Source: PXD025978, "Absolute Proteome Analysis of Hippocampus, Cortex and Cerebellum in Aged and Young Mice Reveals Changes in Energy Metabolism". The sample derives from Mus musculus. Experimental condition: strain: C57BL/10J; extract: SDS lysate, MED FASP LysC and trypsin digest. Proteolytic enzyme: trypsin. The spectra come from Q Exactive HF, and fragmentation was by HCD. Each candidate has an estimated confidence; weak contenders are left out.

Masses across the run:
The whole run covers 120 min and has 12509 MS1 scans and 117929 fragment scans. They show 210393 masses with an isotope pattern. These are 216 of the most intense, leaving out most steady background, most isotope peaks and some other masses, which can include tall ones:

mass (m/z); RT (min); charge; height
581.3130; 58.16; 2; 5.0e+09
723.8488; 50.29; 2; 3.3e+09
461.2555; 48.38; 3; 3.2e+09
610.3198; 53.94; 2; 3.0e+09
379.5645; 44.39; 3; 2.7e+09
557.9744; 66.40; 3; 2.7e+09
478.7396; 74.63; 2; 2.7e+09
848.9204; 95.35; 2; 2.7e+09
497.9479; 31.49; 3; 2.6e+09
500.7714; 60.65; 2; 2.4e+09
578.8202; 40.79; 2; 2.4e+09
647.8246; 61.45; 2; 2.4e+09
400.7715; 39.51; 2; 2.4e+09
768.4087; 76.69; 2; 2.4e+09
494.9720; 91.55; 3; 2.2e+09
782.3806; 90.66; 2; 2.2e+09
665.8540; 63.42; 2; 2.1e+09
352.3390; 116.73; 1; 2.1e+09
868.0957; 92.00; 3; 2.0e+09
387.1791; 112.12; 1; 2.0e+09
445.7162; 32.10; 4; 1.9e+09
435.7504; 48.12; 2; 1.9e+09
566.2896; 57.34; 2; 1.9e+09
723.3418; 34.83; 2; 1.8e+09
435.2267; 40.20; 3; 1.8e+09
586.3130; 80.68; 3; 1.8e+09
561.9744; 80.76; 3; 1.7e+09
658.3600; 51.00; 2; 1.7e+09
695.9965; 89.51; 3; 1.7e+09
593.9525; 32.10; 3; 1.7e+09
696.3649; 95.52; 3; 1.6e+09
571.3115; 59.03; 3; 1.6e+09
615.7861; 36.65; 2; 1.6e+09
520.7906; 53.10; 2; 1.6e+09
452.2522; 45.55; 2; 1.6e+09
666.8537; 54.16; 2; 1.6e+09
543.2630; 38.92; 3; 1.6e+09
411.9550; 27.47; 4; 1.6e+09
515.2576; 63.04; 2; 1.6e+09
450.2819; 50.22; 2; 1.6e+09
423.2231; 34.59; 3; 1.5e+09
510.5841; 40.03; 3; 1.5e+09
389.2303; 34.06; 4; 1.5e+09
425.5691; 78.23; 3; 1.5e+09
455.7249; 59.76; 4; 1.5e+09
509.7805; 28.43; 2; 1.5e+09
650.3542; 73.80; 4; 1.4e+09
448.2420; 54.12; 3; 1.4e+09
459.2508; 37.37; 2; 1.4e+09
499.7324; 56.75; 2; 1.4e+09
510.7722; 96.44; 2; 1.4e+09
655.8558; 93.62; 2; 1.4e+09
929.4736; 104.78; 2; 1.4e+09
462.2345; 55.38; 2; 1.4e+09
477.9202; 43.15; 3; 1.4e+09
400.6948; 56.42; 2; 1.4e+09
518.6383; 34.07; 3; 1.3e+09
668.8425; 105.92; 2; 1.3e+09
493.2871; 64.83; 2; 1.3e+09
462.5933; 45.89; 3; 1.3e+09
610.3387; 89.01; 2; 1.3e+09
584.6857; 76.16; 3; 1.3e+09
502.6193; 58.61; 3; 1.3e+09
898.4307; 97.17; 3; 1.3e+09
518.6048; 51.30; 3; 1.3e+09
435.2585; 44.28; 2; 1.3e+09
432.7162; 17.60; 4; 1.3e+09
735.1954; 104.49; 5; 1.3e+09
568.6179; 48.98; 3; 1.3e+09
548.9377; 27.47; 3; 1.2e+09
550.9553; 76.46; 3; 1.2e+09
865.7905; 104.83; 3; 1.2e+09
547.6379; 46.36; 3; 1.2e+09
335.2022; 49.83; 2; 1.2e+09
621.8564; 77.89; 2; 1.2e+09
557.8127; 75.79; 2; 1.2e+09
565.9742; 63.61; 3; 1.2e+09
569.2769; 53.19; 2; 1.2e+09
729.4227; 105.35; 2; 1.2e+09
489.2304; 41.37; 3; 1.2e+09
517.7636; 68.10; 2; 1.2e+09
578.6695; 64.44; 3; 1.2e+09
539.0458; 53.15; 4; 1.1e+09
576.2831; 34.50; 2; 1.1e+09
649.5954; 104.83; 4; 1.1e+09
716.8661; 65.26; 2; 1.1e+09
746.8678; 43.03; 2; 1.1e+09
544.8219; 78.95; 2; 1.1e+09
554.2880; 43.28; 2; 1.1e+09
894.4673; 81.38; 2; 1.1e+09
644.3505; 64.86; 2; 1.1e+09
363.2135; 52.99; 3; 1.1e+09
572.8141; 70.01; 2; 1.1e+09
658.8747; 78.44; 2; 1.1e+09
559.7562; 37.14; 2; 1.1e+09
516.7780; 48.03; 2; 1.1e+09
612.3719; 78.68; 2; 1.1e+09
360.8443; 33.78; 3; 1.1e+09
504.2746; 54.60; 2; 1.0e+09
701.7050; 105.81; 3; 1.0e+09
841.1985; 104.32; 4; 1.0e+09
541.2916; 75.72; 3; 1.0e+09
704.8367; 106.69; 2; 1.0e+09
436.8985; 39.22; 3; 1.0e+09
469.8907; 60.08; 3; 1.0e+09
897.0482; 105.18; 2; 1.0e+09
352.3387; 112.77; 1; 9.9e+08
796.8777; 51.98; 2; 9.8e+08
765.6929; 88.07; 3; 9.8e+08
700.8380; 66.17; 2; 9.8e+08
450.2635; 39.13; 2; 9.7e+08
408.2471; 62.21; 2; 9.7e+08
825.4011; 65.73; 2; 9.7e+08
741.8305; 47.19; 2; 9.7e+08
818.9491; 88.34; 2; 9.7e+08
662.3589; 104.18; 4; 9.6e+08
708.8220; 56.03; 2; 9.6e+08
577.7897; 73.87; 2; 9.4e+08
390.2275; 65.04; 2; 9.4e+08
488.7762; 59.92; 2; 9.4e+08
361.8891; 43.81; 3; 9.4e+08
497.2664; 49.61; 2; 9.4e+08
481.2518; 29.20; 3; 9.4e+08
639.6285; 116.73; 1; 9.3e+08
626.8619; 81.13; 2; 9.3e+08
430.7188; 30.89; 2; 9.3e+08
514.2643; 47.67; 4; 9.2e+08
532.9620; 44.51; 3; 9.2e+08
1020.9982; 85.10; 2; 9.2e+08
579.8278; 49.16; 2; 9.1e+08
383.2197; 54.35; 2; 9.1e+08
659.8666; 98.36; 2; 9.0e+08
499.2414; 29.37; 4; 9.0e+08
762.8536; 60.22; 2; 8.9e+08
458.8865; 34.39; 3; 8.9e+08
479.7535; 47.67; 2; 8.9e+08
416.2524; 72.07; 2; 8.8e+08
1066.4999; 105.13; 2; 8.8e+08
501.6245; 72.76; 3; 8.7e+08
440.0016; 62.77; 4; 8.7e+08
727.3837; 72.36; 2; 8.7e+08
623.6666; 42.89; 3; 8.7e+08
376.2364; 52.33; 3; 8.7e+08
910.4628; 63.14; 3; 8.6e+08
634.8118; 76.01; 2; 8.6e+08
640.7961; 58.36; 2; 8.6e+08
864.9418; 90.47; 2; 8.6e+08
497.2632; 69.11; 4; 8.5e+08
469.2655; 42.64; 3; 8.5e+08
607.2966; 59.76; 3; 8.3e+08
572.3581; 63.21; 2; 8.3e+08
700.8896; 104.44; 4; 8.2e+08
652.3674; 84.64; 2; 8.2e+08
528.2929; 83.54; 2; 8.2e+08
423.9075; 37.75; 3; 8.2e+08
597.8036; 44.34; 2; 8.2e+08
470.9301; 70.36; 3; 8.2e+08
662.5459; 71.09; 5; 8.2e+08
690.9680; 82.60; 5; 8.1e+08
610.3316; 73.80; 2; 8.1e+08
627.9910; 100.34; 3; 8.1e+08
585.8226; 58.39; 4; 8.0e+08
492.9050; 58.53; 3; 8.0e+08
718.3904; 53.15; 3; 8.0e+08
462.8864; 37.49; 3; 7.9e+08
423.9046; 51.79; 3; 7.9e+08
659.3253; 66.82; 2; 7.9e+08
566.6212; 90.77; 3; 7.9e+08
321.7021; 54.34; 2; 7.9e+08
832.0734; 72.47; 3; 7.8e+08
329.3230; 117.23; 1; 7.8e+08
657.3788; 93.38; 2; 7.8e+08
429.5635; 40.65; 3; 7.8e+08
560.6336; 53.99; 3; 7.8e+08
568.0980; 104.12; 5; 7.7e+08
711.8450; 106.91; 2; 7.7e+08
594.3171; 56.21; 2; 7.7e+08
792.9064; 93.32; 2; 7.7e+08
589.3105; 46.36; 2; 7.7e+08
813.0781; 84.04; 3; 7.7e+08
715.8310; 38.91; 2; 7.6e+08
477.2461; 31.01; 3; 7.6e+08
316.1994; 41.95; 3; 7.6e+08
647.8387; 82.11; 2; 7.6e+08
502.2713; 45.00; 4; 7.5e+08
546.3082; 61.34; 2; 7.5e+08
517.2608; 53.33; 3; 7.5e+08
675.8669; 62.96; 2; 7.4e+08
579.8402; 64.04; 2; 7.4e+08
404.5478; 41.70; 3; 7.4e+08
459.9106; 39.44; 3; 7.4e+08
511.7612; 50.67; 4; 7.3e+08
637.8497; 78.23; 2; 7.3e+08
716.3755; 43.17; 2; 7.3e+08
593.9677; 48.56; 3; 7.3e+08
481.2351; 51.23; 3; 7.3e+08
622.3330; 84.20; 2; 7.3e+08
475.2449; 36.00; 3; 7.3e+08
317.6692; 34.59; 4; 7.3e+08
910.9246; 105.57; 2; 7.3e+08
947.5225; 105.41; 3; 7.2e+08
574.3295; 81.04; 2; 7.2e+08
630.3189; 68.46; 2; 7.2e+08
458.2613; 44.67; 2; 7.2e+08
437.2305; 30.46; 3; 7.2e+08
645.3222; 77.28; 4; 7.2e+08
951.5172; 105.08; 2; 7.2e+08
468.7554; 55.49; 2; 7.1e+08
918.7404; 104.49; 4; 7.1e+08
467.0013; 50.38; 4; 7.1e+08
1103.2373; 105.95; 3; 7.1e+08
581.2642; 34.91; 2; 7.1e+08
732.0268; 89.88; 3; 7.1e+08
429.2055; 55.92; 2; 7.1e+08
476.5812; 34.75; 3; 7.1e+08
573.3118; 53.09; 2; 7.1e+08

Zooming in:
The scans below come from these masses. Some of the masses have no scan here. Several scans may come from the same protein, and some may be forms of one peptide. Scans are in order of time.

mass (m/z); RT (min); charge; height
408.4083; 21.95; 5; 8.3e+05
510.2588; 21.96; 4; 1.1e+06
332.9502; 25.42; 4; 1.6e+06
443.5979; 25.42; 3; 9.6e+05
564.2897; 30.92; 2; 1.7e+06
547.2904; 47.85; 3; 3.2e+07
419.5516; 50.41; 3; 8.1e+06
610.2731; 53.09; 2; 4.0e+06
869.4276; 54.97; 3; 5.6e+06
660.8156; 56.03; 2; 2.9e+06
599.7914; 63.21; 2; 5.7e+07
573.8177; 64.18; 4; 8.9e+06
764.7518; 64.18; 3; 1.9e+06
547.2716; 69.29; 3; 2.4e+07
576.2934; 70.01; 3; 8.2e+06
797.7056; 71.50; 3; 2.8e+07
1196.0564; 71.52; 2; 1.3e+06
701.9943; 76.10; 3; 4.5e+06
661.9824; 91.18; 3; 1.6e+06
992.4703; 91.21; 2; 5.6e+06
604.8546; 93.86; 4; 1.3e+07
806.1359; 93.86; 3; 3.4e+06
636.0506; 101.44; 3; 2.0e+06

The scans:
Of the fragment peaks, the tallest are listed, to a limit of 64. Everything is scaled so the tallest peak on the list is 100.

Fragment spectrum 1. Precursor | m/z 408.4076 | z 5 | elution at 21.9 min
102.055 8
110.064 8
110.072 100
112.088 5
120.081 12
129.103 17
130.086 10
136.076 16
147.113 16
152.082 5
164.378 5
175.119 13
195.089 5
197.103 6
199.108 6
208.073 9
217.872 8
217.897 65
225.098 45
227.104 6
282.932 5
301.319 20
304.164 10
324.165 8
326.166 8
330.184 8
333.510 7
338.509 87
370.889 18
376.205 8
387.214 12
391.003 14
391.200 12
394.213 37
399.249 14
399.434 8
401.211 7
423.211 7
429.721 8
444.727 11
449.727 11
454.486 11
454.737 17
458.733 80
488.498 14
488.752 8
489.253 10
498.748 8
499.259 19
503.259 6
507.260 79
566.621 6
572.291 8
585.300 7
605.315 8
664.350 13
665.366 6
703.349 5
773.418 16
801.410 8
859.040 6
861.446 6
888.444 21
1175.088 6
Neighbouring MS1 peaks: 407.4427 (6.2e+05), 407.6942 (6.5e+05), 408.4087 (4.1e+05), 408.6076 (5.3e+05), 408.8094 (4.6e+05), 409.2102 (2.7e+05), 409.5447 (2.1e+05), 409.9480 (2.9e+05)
Shortlist:
- SHVFRFNHPEQARQER (almost certain)
Labelled peaks: 102.055 is immonium E, 110.072 is immonium H, 112.088 is immonium R-NH3, 120.081 is immonium F, 175.119 is y1, 197.103 is a2, 199.108 is int(PE-CO), 225.098 is b2, 227.104 is int(PE), 304.164 is y2, 324.165 is b3, 330.184 is y5^2+, 338.509 is y8^3+, 391.003 is y15^5+, 391.200 is y15^5+ iso1, 394.213 is y6^2+, 444.727 is b7^2+, 449.727 is y7-H2O^2+, 458.733 is y7^2+, 498.748 is y8-NH3^2+, 507.260 is y8^2+, 572.291 is y13^3+, 605.315 is y14^3+, 888.444 is b7

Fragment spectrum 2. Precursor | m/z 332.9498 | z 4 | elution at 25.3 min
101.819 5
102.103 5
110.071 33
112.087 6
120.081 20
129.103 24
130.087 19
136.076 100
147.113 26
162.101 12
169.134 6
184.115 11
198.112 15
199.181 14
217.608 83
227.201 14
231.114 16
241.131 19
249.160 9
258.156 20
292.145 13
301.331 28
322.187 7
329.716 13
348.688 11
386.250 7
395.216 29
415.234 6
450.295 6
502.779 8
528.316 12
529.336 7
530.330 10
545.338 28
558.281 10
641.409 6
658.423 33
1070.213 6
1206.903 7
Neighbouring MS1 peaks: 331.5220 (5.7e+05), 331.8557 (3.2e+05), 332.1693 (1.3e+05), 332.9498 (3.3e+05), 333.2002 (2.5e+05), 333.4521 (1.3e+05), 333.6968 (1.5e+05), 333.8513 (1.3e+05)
Shortlist:
- TRHYLLLREK (almost certain)
Labelled peaks: 110.071 is immonium H, 112.087 is immonium R-NH3, 129.103 is y1-H2O, 130.087 is y1-NH3, 136.076 is immonium Y, 147.113 is y1, 198.112 is b3^2+, 241.131 is b2-NH3, 258.156 is b2, 329.716 is y5^2+, 395.216 is b3, 415.234 is y3-NH3, 528.316 is y4-NH3, 545.338 is y4, 558.281 is b4, 641.409 is y5-NH3, 658.423 is y5

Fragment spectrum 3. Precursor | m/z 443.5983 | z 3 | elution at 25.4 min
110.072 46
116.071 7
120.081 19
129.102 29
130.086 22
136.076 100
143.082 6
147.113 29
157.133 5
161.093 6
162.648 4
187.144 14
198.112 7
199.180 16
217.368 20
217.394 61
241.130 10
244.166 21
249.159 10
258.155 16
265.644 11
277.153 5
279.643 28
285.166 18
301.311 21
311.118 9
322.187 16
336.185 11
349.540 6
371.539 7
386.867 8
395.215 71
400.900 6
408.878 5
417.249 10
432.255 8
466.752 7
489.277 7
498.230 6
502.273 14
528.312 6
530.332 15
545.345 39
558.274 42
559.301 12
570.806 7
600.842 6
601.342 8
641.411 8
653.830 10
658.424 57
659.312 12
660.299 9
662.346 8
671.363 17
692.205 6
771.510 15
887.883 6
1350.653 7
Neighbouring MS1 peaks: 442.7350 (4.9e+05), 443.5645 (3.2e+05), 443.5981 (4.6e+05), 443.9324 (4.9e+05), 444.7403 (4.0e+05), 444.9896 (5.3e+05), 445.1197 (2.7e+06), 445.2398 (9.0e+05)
The same neutral mass as scan 2, at another charge and at about the same time. Shared peaks include that scan's b2, b3, b3^2+, b4, y1, y4 and y5.
Shortlist:
- TRHYLLLREK (almost certain)
Labelled peaks: 110.072 is immonium H, 129.102 is y1-H2O, 130.086 is y1-NH3, 136.076 is immonium Y, 147.113 is y1, 198.112 is b3^2+, 241.130 is b2-NH3, 249.159 is int(YL-CO), 258.155 is b2, 277.153 is int(YL), 279.643 is b4^2+, 336.185 is b5^2+, 395.215 is b3, 432.255 is y3, 528.312 is y4-NH3, 545.345 is y4, 558.274 is b4, 658.424 is y5, 671.363 is b5, 771.510 is y6

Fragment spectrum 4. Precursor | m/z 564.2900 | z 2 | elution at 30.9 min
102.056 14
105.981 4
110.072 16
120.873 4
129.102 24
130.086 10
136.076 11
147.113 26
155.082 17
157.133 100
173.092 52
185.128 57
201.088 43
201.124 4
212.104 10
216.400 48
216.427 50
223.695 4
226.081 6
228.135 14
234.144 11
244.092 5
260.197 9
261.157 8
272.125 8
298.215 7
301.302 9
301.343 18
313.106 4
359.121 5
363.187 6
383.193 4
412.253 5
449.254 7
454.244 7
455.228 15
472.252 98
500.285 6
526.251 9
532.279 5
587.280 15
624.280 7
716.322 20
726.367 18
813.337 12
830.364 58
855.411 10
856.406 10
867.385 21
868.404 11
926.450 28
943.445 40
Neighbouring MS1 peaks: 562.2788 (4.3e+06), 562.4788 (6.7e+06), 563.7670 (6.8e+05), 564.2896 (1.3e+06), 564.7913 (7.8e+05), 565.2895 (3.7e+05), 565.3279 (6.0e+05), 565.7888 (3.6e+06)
Shortlist:
- AIINEDPNNK (almost certain)
Labelled peaks: 102.056 is immonium E, 129.102 is y1-H2O, 130.086 is y1-NH3, 147.113 is y1, 157.133 is a2, 185.128 is b2, 212.104 is int(PN), 226.081 is int(NE-H2O), 228.135 is int(IN), 244.092 is int(NE), 261.157 is y2, 298.215 is b3, 359.121 is int(NED), 412.253 is b4, 454.244 is y4-H2O, 455.228 is y4-NH3, 472.252 is y4, 587.280 is y5, 716.322 is y6, 813.337 is y7-NH3, 830.364 is y7, 943.445 is y8

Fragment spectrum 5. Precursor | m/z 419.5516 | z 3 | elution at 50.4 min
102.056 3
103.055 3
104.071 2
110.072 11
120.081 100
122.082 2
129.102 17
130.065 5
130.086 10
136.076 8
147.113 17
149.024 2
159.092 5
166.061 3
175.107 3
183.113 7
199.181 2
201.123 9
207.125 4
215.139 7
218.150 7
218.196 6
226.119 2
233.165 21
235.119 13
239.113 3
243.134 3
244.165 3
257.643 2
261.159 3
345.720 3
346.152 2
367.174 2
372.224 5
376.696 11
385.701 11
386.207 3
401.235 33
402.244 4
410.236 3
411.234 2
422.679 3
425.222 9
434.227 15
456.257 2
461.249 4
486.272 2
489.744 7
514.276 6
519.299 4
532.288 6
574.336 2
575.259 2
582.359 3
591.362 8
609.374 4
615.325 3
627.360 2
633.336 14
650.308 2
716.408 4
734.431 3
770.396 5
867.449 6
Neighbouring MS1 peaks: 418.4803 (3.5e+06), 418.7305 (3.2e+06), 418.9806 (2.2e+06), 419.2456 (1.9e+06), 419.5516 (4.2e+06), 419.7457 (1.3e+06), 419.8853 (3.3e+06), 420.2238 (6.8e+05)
Shortlist:
- FLEPHTAGWAK (almost certain)
Labelled peaks: 102.056 is immonium E, 110.072 is immonium H, 120.081 is immonium F, 129.102 is y1-H2O, 130.086 is y1-NH3, 147.113 is y1, 159.092 is immonium W, 201.123 is y2-NH3, 207.125 is int(PH-CO), 215.139 is int(LE-CO), 218.150 is y2, 233.165 is a2, 235.119 is int(PH), 239.113 is int(HT), 243.134 is int(LE), 261.159 is b2, 367.174 is int(HTAG), 376.696 is y7-H2O^2+, 385.701 is y7^2+, 425.222 is y8-H2O^2+, 434.227 is y8^2+, 461.249 is y4, 489.744 is y9-H2O^2+, 532.288 is y5, 615.325 is y6-H2O, 633.336 is y6, 650.308 is int(PHTAGW), 770.396 is y7, 867.449 is y8

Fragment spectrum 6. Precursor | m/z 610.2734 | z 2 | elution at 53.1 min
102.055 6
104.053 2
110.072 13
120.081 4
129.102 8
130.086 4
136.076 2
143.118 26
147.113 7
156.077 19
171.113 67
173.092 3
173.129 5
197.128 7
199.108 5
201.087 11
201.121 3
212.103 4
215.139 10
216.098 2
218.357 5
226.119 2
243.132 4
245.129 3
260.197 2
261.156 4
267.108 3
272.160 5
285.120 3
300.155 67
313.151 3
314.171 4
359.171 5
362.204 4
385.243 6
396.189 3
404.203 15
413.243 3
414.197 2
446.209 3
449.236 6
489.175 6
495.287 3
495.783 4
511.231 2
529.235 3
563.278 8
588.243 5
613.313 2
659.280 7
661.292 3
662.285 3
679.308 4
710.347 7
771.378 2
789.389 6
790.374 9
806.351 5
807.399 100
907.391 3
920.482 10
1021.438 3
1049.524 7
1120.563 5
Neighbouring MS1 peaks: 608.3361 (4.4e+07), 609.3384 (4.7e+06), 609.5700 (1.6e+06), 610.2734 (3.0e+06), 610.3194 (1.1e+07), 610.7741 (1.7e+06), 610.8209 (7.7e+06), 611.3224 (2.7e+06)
Shortlist:
- TPNTFAVCTEH (almost certain)
Labelled peaks: 102.055 is immonium E, 110.072 is immonium H, 120.081 is immonium F, 156.077 is y1, 171.113 is a2, 199.108 is b2, 267.108 is y2-H2O, 285.120 is y2, 313.151 is b3, 396.189 is b4-H2O, 414.197 is b4, 489.175 is y4, 588.243 is y5, 659.280 is y6, 806.351 is y7, 907.391 is y8, 1021.438 is y9

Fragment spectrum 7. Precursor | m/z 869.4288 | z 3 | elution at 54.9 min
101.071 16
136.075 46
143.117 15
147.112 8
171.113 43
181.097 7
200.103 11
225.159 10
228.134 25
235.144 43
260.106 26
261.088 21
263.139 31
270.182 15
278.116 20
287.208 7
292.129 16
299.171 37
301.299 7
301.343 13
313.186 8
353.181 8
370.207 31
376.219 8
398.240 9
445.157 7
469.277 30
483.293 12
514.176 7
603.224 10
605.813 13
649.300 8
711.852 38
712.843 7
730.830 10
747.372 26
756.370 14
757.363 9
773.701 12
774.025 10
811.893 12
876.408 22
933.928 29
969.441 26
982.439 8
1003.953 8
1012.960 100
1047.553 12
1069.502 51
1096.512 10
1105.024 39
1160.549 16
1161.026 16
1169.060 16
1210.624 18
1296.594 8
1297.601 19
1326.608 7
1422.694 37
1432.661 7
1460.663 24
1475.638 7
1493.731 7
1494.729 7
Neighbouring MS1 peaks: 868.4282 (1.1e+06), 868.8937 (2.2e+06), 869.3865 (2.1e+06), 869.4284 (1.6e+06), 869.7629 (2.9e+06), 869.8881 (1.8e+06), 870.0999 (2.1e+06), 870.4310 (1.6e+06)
Shortlist:
- VAVQAISADEEAPDYGSGVRQSGTAK (almost certain)
Labelled peaks: 101.071 is immonium Q, 136.075 is immonium Y, 143.117 is a2, 147.112 is y1, 171.113 is b2, 200.103 is int(QA), 228.134 is int(VQ), 270.182 is b3, 299.171 is int(AVQ), 313.186 is int(QAI), 370.207 is int(AVQA), 376.219 is y4, 398.240 is b4, 445.157 is int(ADEE), 469.277 is b5, 605.813 is y12^2+, 711.852 is y14^2+, 747.372 is y15^2+, 811.893 is y16^2+, 876.408 is y17^2+, 933.928 is y18^2+, 969.441 is y19^2+, 1003.953 is y20-H2O^2+, 1012.960 is y20^2+, 1047.553 is y11, 1069.502 is y21^2+, 1096.512 is b11-NH3, 1105.024 is y22^2+, 1169.060 is y23^2+, 1210.624 is y12, 1422.694 is y14, 1493.731 is y15, 1494.729 is y15 iso1

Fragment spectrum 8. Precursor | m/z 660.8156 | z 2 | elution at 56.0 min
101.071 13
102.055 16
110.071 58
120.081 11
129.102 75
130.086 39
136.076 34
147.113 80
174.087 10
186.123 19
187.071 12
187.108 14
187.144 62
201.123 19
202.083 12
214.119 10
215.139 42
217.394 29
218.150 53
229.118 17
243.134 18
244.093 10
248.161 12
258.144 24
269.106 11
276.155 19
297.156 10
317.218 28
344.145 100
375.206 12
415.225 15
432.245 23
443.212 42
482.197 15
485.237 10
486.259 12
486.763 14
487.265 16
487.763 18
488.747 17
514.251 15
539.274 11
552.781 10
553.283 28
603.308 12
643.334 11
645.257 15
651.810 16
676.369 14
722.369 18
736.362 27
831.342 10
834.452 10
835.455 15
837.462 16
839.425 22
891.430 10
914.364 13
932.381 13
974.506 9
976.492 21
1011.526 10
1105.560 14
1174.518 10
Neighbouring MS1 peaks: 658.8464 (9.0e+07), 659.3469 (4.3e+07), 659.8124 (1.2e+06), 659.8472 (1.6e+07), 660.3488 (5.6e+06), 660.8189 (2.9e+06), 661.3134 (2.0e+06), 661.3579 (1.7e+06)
Shortlist:
- N[Deamidated]GATHYWTLEK (almost certain)
Labelled peaks: 102.055 is immonium E, 110.071 is immonium H, 129.102 is y1-H2O, 130.086 is y1-NH3, 136.076 is immonium Y, 147.113 is y1, 244.093 is b3, 258.144 is y2-H2O, 276.155 is y2, 482.197 is b5, 488.747 is y7^2+, 539.274 is y8^2+, 603.308 is y10^2+, 645.257 is b6, 651.810 is precursor-H2O^2+, 676.369 is y5, 831.342 is b7, 839.425 is y6, 914.364 is b8-H2O, 932.381 is b8, 976.492 is y7, 1174.518 is b10

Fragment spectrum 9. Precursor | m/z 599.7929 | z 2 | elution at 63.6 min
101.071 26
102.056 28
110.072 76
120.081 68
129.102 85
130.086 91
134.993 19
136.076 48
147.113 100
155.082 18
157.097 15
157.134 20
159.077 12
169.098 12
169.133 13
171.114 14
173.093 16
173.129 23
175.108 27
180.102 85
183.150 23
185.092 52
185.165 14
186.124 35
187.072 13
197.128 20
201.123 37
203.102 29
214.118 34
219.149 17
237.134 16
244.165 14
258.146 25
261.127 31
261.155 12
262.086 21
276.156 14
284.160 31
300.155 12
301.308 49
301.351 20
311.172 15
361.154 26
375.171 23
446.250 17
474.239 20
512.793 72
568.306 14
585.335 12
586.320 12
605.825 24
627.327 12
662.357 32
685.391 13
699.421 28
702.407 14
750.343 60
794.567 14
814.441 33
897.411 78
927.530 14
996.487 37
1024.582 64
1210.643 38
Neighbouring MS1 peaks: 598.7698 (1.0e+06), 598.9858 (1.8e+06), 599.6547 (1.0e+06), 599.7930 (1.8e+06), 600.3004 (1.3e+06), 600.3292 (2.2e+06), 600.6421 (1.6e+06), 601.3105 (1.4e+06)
Shortlist:
- TTVFSCNLGEK (almost certain)
Labelled peaks: 102.056 is immonium E, 120.081 is immonium F, 129.102 is y1-H2O, 130.086 is y1-NH3, 147.113 is y1, 175.108 is a2, 185.092 is b2-H2O, 203.102 is b2, 258.146 is y2-H2O, 276.156 is y2, 284.160 is b3-H2O, 300.155 is int(LGE), 750.343 is y7, 897.411 is y8, 996.487 is y9
Probable second peptide in the scan: IM[Oxidation]NVIGEPIDERGPIK [z=3] - 261.127 is b2, 375.171 is b3, 474.239 is b4, 814.441 is y7, 927.530 is y8, 1024.582 is y9, 1210.643 is y11

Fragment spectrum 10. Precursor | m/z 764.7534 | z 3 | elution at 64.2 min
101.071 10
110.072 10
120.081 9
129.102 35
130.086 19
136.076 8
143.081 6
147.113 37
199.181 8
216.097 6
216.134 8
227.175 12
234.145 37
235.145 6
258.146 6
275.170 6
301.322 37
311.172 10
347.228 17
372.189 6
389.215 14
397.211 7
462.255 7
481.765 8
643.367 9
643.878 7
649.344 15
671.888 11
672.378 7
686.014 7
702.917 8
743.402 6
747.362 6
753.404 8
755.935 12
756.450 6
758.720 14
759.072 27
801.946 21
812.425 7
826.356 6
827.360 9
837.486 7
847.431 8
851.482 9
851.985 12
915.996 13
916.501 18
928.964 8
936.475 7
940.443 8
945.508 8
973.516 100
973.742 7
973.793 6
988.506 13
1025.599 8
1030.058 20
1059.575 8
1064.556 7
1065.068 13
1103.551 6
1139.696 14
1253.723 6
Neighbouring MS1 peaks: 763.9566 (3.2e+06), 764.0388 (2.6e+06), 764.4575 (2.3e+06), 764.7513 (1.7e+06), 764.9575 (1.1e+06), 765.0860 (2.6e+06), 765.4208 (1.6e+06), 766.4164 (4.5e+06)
Shortlist:
- GNLRVREHPLLGPYVEDLSK (almost certain)
Labelled peaks: 110.072 is immonium H, 129.102 is y1-H2O, 130.086 is y1-NH3, 136.076 is immonium Y, 147.113 is y1, 199.181 is int(LL-CO), 216.134 is y2-H2O, 227.175 is int(LL), 234.145 is y2, 347.228 is y3, 462.255 is y4, 481.765 is b8^2+, 643.367 is b11^2+, 671.888 is b12^2+, 759.072 is precursor-NH3^3+, 801.946 is b14^2+, 851.482 is b15^2+, 851.985 is b15^2+ iso1, 915.996 is b16^2+, 916.501 is b16^2+ iso1, 945.508 is b8-NH3, 973.516 is b17^2+, 1030.058 is b18^2+, 1059.575 is b9, 1064.556 is b19-H2O^2+, 1065.068 is b19-NH3^2+, 1103.551 is y10-NH3

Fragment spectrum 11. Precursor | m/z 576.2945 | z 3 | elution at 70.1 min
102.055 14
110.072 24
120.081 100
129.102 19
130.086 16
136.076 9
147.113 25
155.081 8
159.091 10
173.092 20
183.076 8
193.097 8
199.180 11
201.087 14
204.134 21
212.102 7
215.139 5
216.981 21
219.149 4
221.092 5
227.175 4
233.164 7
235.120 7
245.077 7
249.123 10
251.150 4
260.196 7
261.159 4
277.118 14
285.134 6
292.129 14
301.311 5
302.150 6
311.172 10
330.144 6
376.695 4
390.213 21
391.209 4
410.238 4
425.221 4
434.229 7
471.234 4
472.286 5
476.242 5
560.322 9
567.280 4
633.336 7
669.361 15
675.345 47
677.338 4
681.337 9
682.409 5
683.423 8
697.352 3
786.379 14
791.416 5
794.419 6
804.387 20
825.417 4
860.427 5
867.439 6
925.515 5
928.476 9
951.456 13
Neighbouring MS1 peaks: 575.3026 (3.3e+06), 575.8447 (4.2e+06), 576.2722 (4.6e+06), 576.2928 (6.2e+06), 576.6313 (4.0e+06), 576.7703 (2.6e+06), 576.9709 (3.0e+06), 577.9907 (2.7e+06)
Against scan 5, this peptide measures about 470.23 Da heavier. Shared peaks include that scan's y1, y6, y8 and y8^2+.
Shortlist:
- GYLHFLEPHTAGWAK (highly likely)
Labelled peaks: 102.055 is immonium E, 110.072 is immonium H, 120.081 is immonium F, 129.102 is y1-H2O, 130.086 is y1-NH3, 136.076 is immonium Y, 147.113 is y1, 159.091 is immonium W, 193.097 is a2, 221.092 is b2, 376.695 is y7-H2O^2+, 425.221 is y8-H2O^2+, 434.229 is y8^2+, 471.234 is b4, 633.336 is y6, 697.352 is y12^2+, 860.427 is b7, 867.439 is y8

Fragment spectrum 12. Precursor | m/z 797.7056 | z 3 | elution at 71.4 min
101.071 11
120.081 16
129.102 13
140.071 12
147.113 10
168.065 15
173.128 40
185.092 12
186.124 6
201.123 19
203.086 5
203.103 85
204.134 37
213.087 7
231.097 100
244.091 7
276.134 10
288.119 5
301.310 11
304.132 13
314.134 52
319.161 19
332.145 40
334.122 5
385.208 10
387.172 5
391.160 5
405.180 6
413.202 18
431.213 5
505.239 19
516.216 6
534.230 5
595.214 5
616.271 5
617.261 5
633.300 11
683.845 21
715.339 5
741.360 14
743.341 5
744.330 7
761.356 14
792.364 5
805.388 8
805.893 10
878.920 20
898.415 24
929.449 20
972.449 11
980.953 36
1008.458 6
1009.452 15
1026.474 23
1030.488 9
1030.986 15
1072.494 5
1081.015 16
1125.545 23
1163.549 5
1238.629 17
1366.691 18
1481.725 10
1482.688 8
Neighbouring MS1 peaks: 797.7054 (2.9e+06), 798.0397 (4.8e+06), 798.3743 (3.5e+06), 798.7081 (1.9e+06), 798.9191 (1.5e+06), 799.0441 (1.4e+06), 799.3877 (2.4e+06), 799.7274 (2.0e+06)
Shortlist:
- TETVCTFQDGALVQHQQWDGK (almost certain)
Labelled peaks: 101.071 is immonium Q, 120.081 is immonium F, 129.102 is y1-H2O, 147.113 is y1, 173.128 is int(TV-CO), 186.124 is y2-H2O, 201.123 is int(TV), 203.086 is int(VC), 203.103 is a2, 204.134 is y2, 213.087 is b2-H2O, 231.097 is b2, 244.091 is int(QD), 276.134 is int(FQ), 304.132 is int(TVC), 314.134 is b3-H2O, 319.161 is y3, 332.145 is b3, 391.160 is int(FQD), 405.180 is int(TVCT), 413.202 is b4-H2O, 431.213 is b4, 505.239 is y4, 516.216 is b5-H2O, 616.271 is y5-NH3, 617.261 is b6-H2O, 633.300 is y5, 683.845 is y12^2+, 741.360 is y13^2+, 743.341 is y6-H2O, 744.330 is y6-NH3, 761.356 is y6, 805.388 is y14^2+, 805.893 is y14^2+ iso1, 878.920 is y15^2+, 898.415 is y7, 929.449 is y16^2+, 972.449 is y17-NH3^2+, 980.953 is y17^2+, 1008.458 is y8-H2O, 1009.452 is y8-NH3, 1026.474 is y8, 1030.488 is y18^2+, 1030.986 is y18^2+ iso1, 1072.494 is y19-NH3^2+, 1081.015 is y19^2+, 1125.545 is y9, 1238.629 is y10, 1366.691 is y12, 1481.725 is y13

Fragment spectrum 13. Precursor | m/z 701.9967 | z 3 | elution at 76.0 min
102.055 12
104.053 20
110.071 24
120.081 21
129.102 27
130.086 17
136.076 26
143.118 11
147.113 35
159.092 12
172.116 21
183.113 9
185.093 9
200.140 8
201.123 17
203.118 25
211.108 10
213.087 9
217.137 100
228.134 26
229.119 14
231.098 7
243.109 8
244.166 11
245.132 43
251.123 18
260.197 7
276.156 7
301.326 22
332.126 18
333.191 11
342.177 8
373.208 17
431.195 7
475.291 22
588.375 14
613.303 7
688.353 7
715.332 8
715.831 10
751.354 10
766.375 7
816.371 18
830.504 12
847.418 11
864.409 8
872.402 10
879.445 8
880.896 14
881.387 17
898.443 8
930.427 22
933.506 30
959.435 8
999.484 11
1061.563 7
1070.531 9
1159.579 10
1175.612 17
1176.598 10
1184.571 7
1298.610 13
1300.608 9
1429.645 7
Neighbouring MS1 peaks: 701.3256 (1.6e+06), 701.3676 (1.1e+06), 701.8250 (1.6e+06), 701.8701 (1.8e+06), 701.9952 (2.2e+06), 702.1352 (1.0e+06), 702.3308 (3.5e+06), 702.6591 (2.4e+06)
Shortlist:
- MIVECVMNNATCTRVYEK (almost certain)
Labelled peaks: 102.055 is immonium E, 104.053 is immonium M, 129.102 is y1-H2O, 130.086 is y1-NH3, 136.076 is immonium Y, 147.113 is y1, 211.108 is y3-H2O^2+, 217.137 is a2, 245.132 is b2, 276.156 is y2, 332.126 is int(VEC), 431.195 is int(VECV), 715.332 is y12^2+, 715.831 is y12^2+ iso1, 816.371 is y14^2+, 880.896 is y15^2+, 898.443 is y7, 930.427 is y16^2+, 999.484 is y8, 1070.531 is y9, 1184.571 is y10, 1298.610 is y11, 1429.645 is y12

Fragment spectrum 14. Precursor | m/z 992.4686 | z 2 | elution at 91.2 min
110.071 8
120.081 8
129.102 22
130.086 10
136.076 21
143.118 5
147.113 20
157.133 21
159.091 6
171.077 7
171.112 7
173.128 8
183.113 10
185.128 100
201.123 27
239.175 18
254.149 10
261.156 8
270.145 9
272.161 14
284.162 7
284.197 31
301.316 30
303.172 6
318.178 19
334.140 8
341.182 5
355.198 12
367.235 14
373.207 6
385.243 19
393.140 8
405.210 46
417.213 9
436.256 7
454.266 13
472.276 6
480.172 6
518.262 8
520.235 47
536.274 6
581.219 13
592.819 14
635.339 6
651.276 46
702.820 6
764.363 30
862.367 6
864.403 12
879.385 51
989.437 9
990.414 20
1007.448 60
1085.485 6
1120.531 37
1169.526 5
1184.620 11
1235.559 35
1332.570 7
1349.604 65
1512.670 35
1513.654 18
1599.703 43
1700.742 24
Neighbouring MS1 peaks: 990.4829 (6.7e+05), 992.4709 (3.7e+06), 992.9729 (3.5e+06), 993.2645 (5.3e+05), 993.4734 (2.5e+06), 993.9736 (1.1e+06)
Shortlist:
- LAVTSYNDIQDLMDSGNK (almost certain)
Labelled peaks: 129.102 is y1-H2O, 130.086 is y1-NH3, 136.076 is immonium Y, 143.118 is int(AV-CO), 147.113 is y1, 157.133 is a2, 171.112 is int(AV), 173.128 is int(VT-CO), 183.113 is int(VT-H2O), 185.128 is b2, 201.123 is int(VT), 254.149 is int(AVT-H2O), 261.156 is y2, 272.161 is int(AVT), 284.197 is b3, 318.178 is y3, 367.235 is b4-H2O, 385.243 is b4, 393.140 is int(YND), 405.210 is y4, 454.266 is b5-H2O, 472.276 is b5, 480.172 is int(SYND), 520.235 is y5, 635.339 is b6, 651.276 is y6, 764.363 is y7, 862.367 is y8-NH3, 864.403 is b8, 879.385 is y8, 989.437 is y9-H2O, 990.414 is y9-NH3, 1007.448 is y9, 1120.531 is y10, 1235.559 is y11, 1332.570 is y12-NH3, 1349.604 is y12, 1512.670 is y13, 1599.703 is y14, 1700.742 is y15

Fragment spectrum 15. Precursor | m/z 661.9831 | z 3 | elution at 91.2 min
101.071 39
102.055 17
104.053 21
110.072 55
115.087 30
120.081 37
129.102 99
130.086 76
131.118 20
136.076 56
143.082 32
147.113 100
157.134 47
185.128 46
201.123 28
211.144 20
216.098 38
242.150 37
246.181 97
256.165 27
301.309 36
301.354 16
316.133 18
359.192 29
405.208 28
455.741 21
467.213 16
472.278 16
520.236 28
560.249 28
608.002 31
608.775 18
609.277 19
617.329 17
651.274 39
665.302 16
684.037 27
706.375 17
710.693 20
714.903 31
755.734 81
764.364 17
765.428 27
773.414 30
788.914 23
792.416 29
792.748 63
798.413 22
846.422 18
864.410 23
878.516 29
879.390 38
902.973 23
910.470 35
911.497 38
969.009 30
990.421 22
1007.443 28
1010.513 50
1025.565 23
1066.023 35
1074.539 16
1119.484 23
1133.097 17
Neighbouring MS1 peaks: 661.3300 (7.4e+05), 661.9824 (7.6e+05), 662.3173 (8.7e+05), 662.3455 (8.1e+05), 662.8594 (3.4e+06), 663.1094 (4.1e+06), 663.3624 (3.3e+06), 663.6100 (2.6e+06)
Same neutral mass as scan 14, in a different charge state and at about the same time. The peaks in common include scan 14's b8, y1, y4, y5, y6, y7, y8 and y9.
Shortlist:
- LAVTSYNDIQDLMDSGNK (almost certain)
Labelled peaks: 101.071 is immonium Q, 104.053 is immonium M, 129.102 is y1-H2O, 130.086 is y1-NH3, 136.076 is immonium Y, 147.113 is y1, 157.134 is a2, 185.128 is b2, 359.192 is int(AVTS), 405.208 is y4, 472.278 is b5, 520.236 is y5, 609.277 is y11-H2O^2+, 617.329 is b6-H2O, 651.274 is y6, 764.364 is y7, 864.410 is b8, 879.390 is y8, 990.421 is y9-NH3, 1007.443 is y9

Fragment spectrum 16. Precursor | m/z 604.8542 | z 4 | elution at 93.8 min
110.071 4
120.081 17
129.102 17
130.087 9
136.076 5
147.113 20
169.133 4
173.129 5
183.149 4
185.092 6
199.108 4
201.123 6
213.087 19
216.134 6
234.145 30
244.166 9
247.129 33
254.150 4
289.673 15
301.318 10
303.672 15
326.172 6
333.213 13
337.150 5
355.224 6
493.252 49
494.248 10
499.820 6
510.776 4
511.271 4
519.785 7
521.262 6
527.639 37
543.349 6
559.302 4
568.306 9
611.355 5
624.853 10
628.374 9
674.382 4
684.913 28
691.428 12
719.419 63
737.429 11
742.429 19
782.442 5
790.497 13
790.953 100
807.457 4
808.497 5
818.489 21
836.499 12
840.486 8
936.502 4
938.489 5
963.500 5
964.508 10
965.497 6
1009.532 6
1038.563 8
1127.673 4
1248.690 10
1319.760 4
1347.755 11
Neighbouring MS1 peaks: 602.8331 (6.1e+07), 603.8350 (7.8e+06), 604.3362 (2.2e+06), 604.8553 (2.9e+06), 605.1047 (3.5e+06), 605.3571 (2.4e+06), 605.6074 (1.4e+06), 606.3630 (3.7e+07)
Shortlist:
- EPQRLLVPDIQEIRVSPIVSK (almost certain)
Labelled peaks: 129.102 is y1-H2O, 130.087 is y1-NH3, 147.113 is y1, 185.092 is int(SP), 199.108 is a2, 213.087 is int(PD), 216.134 is y2-H2O, 234.145 is y2, 247.129 is b4-H2O^2+, 303.672 is b5-H2O^2+, 326.172 is int(PDI), 333.213 is y3, 337.150 is b3-H2O, 493.252 is b4-H2O, 499.820 is y9^2+, 527.639 is y14^3+, 543.349 is y5, 628.374 is y11^2+, 684.913 is y12^2+, 719.419 is b6-H2O, 737.429 is b6, 742.429 is y13^2+, 782.442 is y14-NH3^2+, 790.953 is y14^2+, 818.489 is b7-H2O, 836.499 is b7, 840.486 is y15^2+, 1127.673 is y10

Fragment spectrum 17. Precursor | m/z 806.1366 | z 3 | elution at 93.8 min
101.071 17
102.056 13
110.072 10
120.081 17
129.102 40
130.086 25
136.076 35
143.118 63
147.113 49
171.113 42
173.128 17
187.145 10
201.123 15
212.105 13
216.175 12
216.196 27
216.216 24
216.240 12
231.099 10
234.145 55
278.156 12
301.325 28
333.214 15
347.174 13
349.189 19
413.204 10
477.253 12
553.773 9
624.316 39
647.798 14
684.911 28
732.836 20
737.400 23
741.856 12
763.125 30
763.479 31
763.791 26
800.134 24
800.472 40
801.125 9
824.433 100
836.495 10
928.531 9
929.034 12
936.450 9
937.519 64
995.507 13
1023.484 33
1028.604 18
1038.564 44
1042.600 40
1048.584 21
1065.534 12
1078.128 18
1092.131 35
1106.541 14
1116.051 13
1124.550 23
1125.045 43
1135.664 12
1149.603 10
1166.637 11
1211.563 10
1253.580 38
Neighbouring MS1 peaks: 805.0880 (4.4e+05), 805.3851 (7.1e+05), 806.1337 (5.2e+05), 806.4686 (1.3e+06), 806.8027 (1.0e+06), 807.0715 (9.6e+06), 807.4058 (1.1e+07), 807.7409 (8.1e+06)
The same neutral mass as scan 16, at another charge and at about the same time. The peaks in common include scan 16's b7, y1, y2, y3 and y12^2+.
Shortlist:
- EPQRLLVPDIQEIRVSPIVSK (highly likely)
Labelled peaks: 101.071 is immonium Q, 102.056 is a1, 129.102 is y1-H2O, 130.086 is y1-NH3, 147.113 is y1, 234.145 is y2, 333.214 is y3, 684.911 is y12^2+, 763.125 is y20^3+, 800.134 is precursor-H2O^3+, 800.472 is precursor-NH3^3+, 836.495 is b7, 928.531 is b16-H2O^2+, 929.034 is b16-H2O^2+ iso1, 937.519 is b16^2+, 1042.600 is b18^2+, 1048.584 is b9, 1092.131 is b19^2+, 1135.664 is b20^2+

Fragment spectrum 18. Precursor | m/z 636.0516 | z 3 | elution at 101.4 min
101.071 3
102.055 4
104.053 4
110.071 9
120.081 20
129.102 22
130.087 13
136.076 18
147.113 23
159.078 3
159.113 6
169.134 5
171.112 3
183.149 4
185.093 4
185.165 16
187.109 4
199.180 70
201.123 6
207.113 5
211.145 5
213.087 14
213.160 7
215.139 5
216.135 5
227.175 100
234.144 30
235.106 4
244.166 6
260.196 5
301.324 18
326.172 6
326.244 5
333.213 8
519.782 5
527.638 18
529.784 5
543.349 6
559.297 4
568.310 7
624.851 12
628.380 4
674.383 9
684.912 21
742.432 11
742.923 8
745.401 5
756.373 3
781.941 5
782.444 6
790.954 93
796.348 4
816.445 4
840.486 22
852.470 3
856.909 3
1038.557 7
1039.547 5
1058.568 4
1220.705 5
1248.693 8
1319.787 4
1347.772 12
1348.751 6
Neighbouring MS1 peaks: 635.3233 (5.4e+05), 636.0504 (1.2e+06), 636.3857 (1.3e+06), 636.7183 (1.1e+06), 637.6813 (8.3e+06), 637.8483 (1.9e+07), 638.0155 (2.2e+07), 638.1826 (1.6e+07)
Compared with scan 16, this peptide measures about 510.25 Da lighter. Shared peaks include that scan's y3, y5, y11^2+, y12^2+, y13^2+, y14^2+, y14^3+ and y15^2+. Shifted by that mass: scan 16's b6 to 227.175 (b2 here), b7 to 326.244 (b3 here).
Shortlist:
- LLVPDIQEIRVSPIVSK (almost certain)
Labelled peaks: 101.071 is immonium Q, 102.055 is immonium E, 129.102 is y1-H2O, 130.087 is y1-NH3, 147.113 is y1, 159.113 is int(VS-CO), 183.149 is int(PI-CO), 185.093 is int(SP), 185.165 is int(LV-CO), 187.109 is int(VS), 199.180 is a2, 211.145 is int(PI), 213.087 is int(PD), 213.160 is int(LV), 215.139 is y4-NH3^2+, 216.135 is y2-H2O, 227.175 is b2, 234.144 is y2, 326.172 is int(PDI), 326.244 is b3, 333.213 is y3, 527.638 is y14^3+, 543.349 is y5, 628.380 is y11^2+, 684.912 is y12^2+, 742.432 is y13^2+, 781.941 is y14-H2O^2+, 782.444 is y14-NH3^2+, 790.954 is y14^2+, 840.486 is y15^2+

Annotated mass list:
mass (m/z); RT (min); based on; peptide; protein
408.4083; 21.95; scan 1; SHVFRFNHPEQARQER; Kif1a
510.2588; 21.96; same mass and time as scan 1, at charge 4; SHVFRFNHPEQARQER; Kif1a
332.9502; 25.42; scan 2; TRHYLLLREK; Kif1a
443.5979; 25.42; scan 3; TRHYLLLREK; Kif1a
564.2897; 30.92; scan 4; AIINEDPNNK; Kif1a
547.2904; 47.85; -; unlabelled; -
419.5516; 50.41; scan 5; FLEPHTAGWAK; Kif1a
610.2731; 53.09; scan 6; TPNTFAVCTEH; Kif1a
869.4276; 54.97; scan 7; VAVQAISADEEAPDYGSGVRQSGTAK; Kif1a
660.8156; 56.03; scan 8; N[Deamidated]GATHYWTLEK; Kif1a
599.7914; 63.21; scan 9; TTVFSCNLGEK; Fabp5
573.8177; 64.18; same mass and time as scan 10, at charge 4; GNLRVREHPLLGPYVEDLSK; Kif1a (or a close relative)
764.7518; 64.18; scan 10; GNLRVREHPLLGPYVEDLSK; Kif1a (or a close relative)
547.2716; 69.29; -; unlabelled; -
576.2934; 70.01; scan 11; GYLHFLEPHTAGWAK; Kif1a
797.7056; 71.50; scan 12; TETVCTFQDGALVQHQQWDGK; Fabp5
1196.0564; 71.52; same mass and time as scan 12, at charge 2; TETVCTFQDGALVQHQQWDGK; Fabp5
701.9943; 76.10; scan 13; MIVECVMNNATCTRVYEK; Fabp5
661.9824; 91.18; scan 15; LAVTSYNDIQDLMDSGNK; Kif1a
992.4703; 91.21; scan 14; LAVTSYNDIQDLMDSGNK; Kif1a
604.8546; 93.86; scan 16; EPQRLLVPDIQEIRVSPIVSK; Kif1a
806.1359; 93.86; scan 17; EPQRLLVPDIQEIRVSPIVSK; Kif1a
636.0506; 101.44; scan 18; LLVPDIQEIRVSPIVSK; Kif1a

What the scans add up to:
- Scans 1, 2, 3, 4, 5, 6, 7, 8, 10, 11, 14, 15, 16, 17 and 18: 12 peptides of Kinesin-like protein KIF1A (Kif1a, P33173). These scans cover residues 164-201, 358-367, 589-604, 794-804, 885-910, 1396-1405, 1563-1583, 1585-1599 and 1643-1653 of its 1695 residues. 1 of the peptides could also come from a close relative.
- Scans 9, 12 and 13: 3 peptides of Fatty acid-binding protein 5 (Fabp5, Q05816). These scans cover residues 62-72, 83-103 and 116-133 of its 135 residues.